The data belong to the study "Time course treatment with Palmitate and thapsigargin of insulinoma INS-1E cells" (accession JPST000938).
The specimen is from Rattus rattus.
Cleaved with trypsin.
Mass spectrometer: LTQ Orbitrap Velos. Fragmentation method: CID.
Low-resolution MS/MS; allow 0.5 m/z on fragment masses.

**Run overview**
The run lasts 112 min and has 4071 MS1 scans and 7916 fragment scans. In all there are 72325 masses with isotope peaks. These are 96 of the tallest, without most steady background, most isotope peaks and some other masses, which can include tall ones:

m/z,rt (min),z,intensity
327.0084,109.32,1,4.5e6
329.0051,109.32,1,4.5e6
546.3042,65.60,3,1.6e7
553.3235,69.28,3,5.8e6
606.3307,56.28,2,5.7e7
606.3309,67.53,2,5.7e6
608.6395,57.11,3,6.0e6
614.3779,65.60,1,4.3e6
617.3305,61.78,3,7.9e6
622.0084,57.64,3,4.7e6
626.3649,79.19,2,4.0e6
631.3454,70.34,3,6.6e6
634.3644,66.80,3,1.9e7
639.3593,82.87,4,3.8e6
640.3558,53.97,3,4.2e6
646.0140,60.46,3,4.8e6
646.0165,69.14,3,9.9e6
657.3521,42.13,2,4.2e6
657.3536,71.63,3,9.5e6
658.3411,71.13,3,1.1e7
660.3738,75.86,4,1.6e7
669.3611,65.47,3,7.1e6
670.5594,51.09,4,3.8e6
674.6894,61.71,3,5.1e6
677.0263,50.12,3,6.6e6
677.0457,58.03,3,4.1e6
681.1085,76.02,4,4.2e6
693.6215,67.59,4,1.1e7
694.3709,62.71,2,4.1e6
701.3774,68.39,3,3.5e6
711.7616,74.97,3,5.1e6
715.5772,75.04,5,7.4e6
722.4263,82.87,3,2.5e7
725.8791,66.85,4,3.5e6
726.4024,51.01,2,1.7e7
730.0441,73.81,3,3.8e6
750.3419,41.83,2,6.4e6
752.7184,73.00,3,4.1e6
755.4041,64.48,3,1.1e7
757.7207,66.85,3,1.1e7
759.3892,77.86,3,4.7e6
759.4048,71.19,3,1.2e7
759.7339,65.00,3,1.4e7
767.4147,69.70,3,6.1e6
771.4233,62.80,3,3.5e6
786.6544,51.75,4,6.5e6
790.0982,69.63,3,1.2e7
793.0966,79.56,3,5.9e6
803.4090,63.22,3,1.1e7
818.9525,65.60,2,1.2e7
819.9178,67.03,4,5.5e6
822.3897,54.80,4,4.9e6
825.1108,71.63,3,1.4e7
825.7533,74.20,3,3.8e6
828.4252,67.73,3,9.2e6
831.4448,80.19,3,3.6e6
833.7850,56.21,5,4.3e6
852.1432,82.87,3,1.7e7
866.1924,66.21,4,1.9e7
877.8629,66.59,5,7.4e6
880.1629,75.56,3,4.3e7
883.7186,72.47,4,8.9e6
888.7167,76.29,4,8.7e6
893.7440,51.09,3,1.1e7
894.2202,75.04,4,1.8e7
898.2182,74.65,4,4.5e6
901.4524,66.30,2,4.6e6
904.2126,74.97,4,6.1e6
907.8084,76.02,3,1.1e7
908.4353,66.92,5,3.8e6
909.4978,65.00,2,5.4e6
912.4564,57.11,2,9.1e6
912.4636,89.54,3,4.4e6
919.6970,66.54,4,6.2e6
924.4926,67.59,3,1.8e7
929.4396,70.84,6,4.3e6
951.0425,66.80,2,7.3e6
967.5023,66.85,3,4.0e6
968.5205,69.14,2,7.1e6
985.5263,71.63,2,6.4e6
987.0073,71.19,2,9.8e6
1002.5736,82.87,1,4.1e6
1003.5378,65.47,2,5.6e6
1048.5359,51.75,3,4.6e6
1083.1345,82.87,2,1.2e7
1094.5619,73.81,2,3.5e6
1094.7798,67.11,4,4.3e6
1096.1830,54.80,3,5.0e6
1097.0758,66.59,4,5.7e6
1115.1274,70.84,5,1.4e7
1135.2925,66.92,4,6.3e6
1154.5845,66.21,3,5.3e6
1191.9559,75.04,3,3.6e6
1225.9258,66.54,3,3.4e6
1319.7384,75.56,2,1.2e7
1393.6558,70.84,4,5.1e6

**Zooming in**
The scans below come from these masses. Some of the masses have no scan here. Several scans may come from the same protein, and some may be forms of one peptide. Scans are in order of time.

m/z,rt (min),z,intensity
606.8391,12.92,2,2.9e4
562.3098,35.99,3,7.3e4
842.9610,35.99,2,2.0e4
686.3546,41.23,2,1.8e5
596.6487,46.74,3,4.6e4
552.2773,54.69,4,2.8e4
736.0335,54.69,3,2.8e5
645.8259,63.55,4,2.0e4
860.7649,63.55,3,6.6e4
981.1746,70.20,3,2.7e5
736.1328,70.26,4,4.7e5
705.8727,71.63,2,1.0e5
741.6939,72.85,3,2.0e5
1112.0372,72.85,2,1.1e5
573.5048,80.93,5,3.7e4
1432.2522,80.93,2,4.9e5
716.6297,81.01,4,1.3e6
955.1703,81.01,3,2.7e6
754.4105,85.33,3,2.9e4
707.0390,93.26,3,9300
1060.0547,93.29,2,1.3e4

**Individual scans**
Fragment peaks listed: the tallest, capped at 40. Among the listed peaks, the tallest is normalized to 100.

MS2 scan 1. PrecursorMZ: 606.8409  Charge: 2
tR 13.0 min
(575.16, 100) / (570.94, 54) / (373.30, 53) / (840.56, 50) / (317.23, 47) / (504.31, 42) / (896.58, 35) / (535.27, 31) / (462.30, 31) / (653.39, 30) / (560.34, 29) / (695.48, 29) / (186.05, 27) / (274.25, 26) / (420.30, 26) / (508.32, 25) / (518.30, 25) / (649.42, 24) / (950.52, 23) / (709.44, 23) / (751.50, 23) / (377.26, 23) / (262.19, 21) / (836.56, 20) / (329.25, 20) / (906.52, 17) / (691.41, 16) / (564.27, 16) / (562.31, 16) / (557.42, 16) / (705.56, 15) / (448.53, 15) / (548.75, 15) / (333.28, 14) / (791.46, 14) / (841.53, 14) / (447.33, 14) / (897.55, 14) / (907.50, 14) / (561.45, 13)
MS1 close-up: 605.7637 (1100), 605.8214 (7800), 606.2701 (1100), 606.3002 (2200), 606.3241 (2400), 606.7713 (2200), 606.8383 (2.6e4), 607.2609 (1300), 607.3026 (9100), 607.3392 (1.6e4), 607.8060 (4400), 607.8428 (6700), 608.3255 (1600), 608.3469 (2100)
Putative peptide: unassigned

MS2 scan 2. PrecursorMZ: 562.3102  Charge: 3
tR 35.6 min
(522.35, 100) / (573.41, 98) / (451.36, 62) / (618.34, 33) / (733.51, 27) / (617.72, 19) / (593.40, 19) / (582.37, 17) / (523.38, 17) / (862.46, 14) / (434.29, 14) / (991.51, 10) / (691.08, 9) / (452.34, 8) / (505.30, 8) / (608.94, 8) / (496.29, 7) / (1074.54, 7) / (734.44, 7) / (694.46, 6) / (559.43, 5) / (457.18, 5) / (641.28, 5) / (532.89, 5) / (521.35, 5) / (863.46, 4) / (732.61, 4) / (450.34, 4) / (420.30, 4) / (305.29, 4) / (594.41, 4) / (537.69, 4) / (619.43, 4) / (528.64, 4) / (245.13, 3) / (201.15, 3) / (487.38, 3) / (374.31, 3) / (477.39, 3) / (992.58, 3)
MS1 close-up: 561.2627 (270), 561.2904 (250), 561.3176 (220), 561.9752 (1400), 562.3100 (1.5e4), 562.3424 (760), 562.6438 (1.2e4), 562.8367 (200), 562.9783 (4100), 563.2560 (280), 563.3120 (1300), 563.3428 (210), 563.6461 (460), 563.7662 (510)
Putative peptide: [+304.2054]-EALDEETAAK[+304.2054] [99%]
Peak assignments: {"y1": 451.36, "y2": 522.35, "y3": 593.40, "y4": 694.46, "b1": 434.29, "b4": 733.51, "b5": 862.46, "b6": 991.51, "b6++": 496.29, "b7-H2O": 1074.54, "b8-H2O++": 573.41, "b9-H2O++": 608.94, "y1 13C": 452.34, "y2 13C": 523.38, "y3 13C": 594.41, "b4 13C": 734.44, "b5 13C": 863.46, "b6 13C": 992.58}

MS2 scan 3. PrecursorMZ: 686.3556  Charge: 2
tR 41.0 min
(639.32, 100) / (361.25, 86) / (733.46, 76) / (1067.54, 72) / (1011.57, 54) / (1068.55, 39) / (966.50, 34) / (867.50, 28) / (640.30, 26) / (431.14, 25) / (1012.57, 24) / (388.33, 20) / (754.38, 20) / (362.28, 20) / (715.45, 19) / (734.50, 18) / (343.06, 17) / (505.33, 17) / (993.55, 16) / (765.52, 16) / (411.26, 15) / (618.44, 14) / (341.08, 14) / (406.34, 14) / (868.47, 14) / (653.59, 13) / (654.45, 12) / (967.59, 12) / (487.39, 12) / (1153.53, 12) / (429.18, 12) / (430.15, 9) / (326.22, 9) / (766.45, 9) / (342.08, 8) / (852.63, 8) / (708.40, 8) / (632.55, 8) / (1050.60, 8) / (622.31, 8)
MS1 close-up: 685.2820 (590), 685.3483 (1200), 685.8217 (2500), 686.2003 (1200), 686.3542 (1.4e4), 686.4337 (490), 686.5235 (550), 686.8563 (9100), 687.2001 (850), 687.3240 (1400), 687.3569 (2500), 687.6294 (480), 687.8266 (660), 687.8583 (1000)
Putative peptide: no reliable match

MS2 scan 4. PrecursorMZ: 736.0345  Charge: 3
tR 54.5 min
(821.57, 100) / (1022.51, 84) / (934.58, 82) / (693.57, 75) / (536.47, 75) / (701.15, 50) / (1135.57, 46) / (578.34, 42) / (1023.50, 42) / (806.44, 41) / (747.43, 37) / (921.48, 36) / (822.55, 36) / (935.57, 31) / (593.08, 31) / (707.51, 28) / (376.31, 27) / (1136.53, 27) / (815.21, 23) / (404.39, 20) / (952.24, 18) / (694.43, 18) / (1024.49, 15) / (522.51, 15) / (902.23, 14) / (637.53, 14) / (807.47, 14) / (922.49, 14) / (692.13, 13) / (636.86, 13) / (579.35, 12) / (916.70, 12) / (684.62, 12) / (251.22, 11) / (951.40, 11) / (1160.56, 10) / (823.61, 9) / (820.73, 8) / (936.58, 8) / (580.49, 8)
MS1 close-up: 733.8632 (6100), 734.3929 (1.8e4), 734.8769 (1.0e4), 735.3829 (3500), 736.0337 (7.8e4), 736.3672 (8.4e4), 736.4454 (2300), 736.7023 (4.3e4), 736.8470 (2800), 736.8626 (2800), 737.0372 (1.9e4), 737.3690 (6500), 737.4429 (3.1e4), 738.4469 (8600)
Putative peptide: [+304.2054]-VASGSDLHLTDIDSDSNR [99%]
Peak assignments: {"y3": 376.31, "y5": 578.34, "y7": 806.44, "y8": 921.48, "y9": 1022.51, "y10": 1135.57, "y11++": 636.86, "y12++": 693.57, "y17++": 902.23, "b1": 404.39, "b6": 821.57, "b7": 934.58, "b8++": 536.47, "b9++": 593.08, "b11++": 701.15, "b13++": 815.21, "y12-H2O++": 684.62, "b11-H2O++": 692.13, "y5 13C": 579.35, "y7 13C": 807.47, "b6 13C": 822.55, "y8 13C": 922.49, "b7 13C": 935.57, "y9 13C": 1023.50, "y10 13C": 1136.53}

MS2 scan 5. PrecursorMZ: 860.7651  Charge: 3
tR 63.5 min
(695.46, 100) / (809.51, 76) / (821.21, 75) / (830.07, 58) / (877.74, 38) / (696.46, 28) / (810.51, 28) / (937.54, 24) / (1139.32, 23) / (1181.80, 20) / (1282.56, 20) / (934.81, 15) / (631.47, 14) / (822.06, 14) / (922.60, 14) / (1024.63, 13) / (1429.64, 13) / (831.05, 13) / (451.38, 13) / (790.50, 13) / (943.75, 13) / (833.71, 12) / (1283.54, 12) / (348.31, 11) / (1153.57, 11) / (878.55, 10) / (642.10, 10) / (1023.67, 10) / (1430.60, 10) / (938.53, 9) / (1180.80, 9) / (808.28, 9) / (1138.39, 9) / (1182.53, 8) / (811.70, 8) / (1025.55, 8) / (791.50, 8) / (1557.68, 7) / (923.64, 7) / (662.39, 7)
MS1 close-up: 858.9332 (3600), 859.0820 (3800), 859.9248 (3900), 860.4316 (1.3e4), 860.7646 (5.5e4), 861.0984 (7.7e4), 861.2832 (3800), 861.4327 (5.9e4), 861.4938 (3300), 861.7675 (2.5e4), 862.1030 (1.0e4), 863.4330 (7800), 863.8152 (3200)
Putative peptide: [+304.2054]-DGGQQFSEEFQTLNPM[+15.9949]K[+304.2054] [99%]
Peak assignments: {"y1": 451.38, "y3": 695.46, "y3++": 348.31, "y4": 809.51, "y5": 922.60, "y6": 1023.67, "b4": 662.39, "b5": 790.50, "b6": 937.54, "b8": 1153.57, "b9": 1282.56, "b9++": 642.10, "b10": 1429.64, "b11": 1557.68, "b12++": 830.07, "b14++": 943.75, "b12-H2O++": 821.21, "b13-H2O++": 877.74, "y3 13C": 696.46, "y4 13C": 810.51, "y5 13C": 923.64, "b6 13C": 938.53, "b9 13C": 1283.54, "b10 13C": 1430.60}

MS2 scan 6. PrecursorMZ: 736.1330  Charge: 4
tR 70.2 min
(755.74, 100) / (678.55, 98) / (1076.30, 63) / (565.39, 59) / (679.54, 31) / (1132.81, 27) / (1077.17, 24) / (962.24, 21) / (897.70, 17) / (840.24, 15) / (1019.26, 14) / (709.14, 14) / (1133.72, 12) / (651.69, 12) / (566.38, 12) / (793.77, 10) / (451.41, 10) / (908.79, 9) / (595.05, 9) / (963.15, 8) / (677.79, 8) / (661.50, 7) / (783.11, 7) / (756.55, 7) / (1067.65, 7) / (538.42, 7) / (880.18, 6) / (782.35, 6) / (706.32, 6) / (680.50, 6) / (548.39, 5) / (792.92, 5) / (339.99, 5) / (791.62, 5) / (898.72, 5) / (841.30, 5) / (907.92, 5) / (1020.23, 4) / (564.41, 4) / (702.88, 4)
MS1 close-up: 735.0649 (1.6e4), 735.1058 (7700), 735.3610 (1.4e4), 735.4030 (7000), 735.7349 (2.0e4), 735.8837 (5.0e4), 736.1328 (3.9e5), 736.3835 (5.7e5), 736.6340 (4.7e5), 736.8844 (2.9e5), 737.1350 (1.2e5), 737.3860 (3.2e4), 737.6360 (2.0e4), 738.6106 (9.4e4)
Putative peptide: [+304.2054]-YDNQIHIIDFDDENNIINK[+304.2054] [99%]
Peak assignments: {"y1": 451.41, "y2": 565.39, "y3": 678.55, "y3++": 339.99, "y4": 791.62, "b6++": 538.42, "b7++": 595.05, "b8++": 651.69, "b9++": 709.14, "b10++": 782.35, "b11++": 840.24, "b12++": 897.70, "b13++": 962.24, "b14++": 1019.26, "b15++": 1076.30, "b16++": 1132.81, "y2-NH3": 548.39, "y3-NH3": 661.50, "y2 13C": 566.38, "y3 13C": 679.54}

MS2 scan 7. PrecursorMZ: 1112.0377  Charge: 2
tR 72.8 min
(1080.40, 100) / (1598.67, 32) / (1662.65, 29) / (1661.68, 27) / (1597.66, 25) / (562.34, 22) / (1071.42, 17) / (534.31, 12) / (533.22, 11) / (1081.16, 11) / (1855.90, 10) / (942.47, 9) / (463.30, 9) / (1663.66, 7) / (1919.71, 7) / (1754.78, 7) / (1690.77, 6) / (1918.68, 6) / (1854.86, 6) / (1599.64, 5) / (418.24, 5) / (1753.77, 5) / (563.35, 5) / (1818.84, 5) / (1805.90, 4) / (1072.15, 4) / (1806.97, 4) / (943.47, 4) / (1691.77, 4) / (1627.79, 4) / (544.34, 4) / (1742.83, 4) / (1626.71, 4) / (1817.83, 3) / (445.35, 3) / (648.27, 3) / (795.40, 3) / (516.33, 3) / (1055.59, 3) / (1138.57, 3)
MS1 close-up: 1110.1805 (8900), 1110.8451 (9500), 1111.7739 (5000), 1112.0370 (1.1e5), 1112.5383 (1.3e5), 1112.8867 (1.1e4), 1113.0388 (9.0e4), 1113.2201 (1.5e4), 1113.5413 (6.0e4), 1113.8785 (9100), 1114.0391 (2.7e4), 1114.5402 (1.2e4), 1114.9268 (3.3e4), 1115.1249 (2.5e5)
Putative peptide: [+304.2054]-TGVPFSQM[+15.9949]IFFDDENR [99%]
Peak assignments: {"y3": 418.24, "y4": 533.22, "y5": 648.27, "y6": 795.40, "y7": 942.47, "y8": 1055.59, "y13": 1661.68, "y15": 1817.83, "b2": 463.30, "b3": 562.34, "b12": 1690.77, "b13": 1805.90, "y4-NH3": 516.33, "y14-H2O": 1742.83, "b2-H2O": 445.35, "b3-H2O": 544.34, "a3": 534.31, "b3 13C": 563.35, "y7 13C": 943.47, "y13 13C": 1662.65, "b12 13C": 1691.77, "b13 13C": 1806.97}

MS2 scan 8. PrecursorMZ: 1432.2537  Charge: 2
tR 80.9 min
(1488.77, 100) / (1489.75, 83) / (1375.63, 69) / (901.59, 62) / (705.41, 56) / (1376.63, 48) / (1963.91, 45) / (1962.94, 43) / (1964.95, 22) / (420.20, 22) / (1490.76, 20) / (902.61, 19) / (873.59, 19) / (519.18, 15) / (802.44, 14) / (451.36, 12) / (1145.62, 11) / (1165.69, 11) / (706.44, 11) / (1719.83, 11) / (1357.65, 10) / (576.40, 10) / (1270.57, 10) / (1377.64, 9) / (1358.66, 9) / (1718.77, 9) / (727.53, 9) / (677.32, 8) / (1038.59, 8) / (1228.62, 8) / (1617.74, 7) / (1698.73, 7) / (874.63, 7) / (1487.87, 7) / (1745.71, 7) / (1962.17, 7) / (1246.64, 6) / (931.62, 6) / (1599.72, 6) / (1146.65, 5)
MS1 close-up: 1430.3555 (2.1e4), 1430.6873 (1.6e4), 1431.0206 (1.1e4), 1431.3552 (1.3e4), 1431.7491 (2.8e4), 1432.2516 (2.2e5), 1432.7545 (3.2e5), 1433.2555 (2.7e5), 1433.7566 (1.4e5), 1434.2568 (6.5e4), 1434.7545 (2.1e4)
Putative peptide: [+304.2054]-DVGEPVPFTEPPESFGFYIK[+304.2054] [99%]
Peak assignments: {"y1": 451.36, "y3": 727.53, "y5": 931.62, "y7": 1165.69, "y10": 1488.77, "y11": 1617.74, "y12": 1718.77, "y14": 1962.94, "b1": 420.20, "b2": 519.18, "b3": 576.40, "b4": 705.41, "b5": 802.44, "b6": 901.59, "b8": 1145.62, "b9": 1246.64, "b10": 1375.63, "b13": 1698.73, "y11-H2O": 1599.72, "b9-H2O": 1228.62, "b10-H2O": 1357.65, "a4": 677.32, "a6": 873.59, "b4 13C": 706.44, "b6 13C": 902.61, "b8 13C": 1146.65, "b10-H2O 13C": 1358.66, "b10 13C": 1376.63, "y10 13C": 1489.75, "y12 13C": 1719.83, "y14 13C": 1963.91}

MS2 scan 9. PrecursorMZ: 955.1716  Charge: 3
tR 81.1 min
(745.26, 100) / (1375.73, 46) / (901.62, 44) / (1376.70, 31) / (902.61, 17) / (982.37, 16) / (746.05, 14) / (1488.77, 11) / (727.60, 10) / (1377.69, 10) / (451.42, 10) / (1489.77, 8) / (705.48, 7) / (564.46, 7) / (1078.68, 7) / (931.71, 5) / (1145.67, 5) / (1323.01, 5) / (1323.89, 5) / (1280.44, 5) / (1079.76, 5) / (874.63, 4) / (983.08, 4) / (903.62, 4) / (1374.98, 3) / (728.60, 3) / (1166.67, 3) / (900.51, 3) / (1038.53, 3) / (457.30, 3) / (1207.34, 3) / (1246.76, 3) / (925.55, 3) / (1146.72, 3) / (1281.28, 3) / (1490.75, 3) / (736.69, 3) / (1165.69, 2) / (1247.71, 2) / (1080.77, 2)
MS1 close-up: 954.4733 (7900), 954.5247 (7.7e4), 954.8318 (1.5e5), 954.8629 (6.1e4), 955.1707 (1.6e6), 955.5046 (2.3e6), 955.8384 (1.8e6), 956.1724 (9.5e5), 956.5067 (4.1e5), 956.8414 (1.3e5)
Same neutral mass as scan 8, at another charge and at about the same time. The peaks in common include that scan's b8, b9, b10, y1, y3, y5, y7 and y10.
Putative peptide: [+304.2054]-DVGEPVPFTEPPESFGFYIK[+304.2054] [99%]
Peak assignments: {"y1": 451.42, "y2": 564.46, "y3": 727.60, "y4": 874.63, "y5": 931.71, "y6": 1078.68, "y7": 1165.69, "y10": 1488.77, "y10++": 745.26, "y14++": 982.37, "b4": 705.48, "b6": 901.62, "b8": 1145.67, "b9": 1246.76, "b10": 1375.73, "b19++": 1207.34, "y3 13C": 728.60, "b6 13C": 902.61, "y6 13C": 1079.76, "b8 13C": 1146.72, "b9 13C": 1247.71, "b10 13C": 1376.70, "y10 13C": 1489.77}

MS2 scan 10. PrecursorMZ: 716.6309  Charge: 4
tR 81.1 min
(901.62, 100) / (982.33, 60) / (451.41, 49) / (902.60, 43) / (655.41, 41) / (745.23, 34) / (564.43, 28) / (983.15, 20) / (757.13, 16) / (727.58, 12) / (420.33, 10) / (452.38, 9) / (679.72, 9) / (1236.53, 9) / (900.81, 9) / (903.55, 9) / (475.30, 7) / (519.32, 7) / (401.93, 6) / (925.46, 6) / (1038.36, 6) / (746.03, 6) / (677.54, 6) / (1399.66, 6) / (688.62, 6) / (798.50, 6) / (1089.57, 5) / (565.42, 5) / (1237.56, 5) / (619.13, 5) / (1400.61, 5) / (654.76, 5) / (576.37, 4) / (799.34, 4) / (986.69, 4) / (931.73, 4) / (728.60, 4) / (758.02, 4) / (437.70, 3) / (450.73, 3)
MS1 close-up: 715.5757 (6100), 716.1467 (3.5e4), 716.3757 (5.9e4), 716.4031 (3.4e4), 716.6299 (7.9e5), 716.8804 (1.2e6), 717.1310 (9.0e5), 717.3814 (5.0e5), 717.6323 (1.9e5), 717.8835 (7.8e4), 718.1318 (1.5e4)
Same neutral mass as scan 9, in a different charge state and at about the same time. Recurring here: scan 9's b6, y1, y2, y3, y5, y10++ and y14++.
Putative peptide: [+304.2054]-DVGEPVPFTEPPESFGFYIK[+304.2054] [99%]
Peak assignments: {"y1": 451.41, "y2": 564.43, "y3": 727.58, "y5": 931.73, "y10++": 745.23, "y14++": 982.33, "b1": 420.33, "b2": 519.32, "b3": 576.37, "b6": 901.62, "b10++": 688.62, "b10-H2O++": 679.72, "b16-H2O++": 986.69, "a4": 677.54, "y1 13C": 452.38, "y2 13C": 565.42, "y3 13C": 728.60, "b6 13C": 902.60}

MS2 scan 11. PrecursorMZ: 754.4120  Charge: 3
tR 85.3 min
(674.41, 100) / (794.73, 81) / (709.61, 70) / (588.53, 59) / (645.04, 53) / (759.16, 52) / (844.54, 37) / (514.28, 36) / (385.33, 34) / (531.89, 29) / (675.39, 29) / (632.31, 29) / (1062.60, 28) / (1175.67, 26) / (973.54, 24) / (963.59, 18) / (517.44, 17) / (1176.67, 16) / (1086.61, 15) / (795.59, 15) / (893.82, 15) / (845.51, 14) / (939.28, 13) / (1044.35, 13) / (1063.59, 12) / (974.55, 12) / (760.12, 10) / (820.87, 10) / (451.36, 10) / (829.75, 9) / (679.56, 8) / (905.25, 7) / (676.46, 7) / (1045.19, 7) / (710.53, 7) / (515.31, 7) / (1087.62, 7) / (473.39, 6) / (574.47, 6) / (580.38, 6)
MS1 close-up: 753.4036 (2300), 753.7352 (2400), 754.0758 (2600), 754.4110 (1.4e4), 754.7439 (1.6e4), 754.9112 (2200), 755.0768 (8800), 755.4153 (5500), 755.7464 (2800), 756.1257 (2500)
Putative peptide: [+304.2054]-VLDPSM[+15.9949]VILEVAC[+57.0215]EPIR [99%]
Peak assignments: {"y3": 385.33, "y4": 514.28, "y5": 674.41, "y7": 844.54, "y8": 973.54, "y9": 1086.61, "b2": 517.44, "b3": 632.31, "b6": 963.59, "b7": 1062.60, "b7++": 531.89, "b8": 1175.67, "b8++": 588.53, "b9++": 645.04, "b10++": 709.61, "b11++": 759.16, "b12++": 794.73, "b14++": 939.28, "b16++": 1044.35, "y4 13C": 515.31, "y5 13C": 675.39, "y7 13C": 845.51, "y8 13C": 974.55, "b7 13C": 1063.59, "y9 13C": 1087.62, "b8 13C": 1176.67}

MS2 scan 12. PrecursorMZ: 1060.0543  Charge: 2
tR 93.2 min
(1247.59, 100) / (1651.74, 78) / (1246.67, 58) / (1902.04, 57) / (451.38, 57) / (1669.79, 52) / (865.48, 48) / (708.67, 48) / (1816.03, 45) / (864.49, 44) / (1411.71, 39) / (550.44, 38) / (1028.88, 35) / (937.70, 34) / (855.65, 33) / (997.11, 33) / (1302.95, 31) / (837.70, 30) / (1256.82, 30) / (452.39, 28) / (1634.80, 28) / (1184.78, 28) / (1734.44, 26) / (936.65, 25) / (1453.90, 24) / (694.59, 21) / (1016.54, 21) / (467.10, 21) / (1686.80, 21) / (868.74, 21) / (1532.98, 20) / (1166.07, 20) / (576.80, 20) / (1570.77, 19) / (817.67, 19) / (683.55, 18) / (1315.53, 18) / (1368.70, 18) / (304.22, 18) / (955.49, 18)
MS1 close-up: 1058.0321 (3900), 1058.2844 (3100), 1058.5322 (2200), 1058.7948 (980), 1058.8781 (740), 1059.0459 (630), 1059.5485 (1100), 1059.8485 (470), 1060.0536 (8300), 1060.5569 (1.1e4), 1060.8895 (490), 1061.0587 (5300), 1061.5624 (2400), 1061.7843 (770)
Putative peptide: [+42.0106]-M[+15.9949]NYVGQLAETVFGTVK[+304.2054] [99%]
Peak assignments: {"y1": 451.38, "y2": 550.44, "y4": 708.67, "y5": 855.65, "y8": 1184.78, "y10": 1368.70, "y14": 1816.03, "b2": 304.22, "b3": 467.10, "b7": 864.49, "b12": 1411.71, "y6-H2O": 936.65, "b11-H2O": 1246.67, "b11-NH3": 1247.59}

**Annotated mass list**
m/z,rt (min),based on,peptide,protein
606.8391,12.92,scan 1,not assigned,-
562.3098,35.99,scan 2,[+304.2054]-EALDEETAAK[+304.2054],Rabep2
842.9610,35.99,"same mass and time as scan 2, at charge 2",[+304.2054]-EALDEETAAK[+304.2054],Rabep2
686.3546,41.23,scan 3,not assigned,-
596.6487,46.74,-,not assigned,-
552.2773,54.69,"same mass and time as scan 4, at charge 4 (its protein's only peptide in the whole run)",[+304.2054]-VASGSDLHLTDIDSDSNR,Myo18a (rests on one peptide)
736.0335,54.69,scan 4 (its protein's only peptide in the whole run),[+304.2054]-VASGSDLHLTDIDSDSNR,Myo18a (rests on one peptide)
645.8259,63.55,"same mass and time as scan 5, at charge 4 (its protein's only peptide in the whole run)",[+304.2054]-DGGQQFSEEFQTLNPM[+15.9949]K[+304.2054],Gstz1 (rests on one peptide)
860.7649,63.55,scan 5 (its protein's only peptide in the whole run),[+304.2054]-DGGQQFSEEFQTLNPM[+15.9949]K[+304.2054],Gstz1 (rests on one peptide)
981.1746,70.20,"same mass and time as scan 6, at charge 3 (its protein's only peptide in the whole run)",[+304.2054]-YDNQIHIIDFDDENNIINK[+304.2054],Eipr1 (rests on one peptide)
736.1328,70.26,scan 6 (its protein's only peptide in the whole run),[+304.2054]-YDNQIHIIDFDDENNIINK[+304.2054],Eipr1 (rests on one peptide)
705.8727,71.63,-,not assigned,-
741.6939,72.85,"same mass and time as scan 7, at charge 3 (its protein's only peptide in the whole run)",[+304.2054]-TGVPFSQM[+15.9949]IFFDDENR,Mdp1 (rests on one peptide)
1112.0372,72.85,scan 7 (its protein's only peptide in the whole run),[+304.2054]-TGVPFSQM[+15.9949]IFFDDENR,Mdp1 (rests on one peptide)
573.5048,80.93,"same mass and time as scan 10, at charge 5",[+304.2054]-DVGEPVPFTEPPESFGFYIK[+304.2054],Lrpprc
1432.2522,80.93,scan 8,[+304.2054]-DVGEPVPFTEPPESFGFYIK[+304.2054],Lrpprc
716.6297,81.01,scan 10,[+304.2054]-DVGEPVPFTEPPESFGFYIK[+304.2054],Lrpprc
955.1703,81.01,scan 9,[+304.2054]-DVGEPVPFTEPPESFGFYIK[+304.2054],Lrpprc
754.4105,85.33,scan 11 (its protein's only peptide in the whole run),[+304.2054]-VLDPSM[+15.9949]VILEVAC[+57.0215]EPIR,Anapc2 (rests on one peptide)
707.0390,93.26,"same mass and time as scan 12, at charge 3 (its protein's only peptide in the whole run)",[+42.0106]-M[+15.9949]NYVGQLAETVFGTVK[+304.2054],Lpin3 (rests on one peptide)
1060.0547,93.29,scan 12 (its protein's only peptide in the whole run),[+42.0106]-M[+15.9949]NYVGQLAETVFGTVK[+304.2054],Lpin3 (rests on one peptide)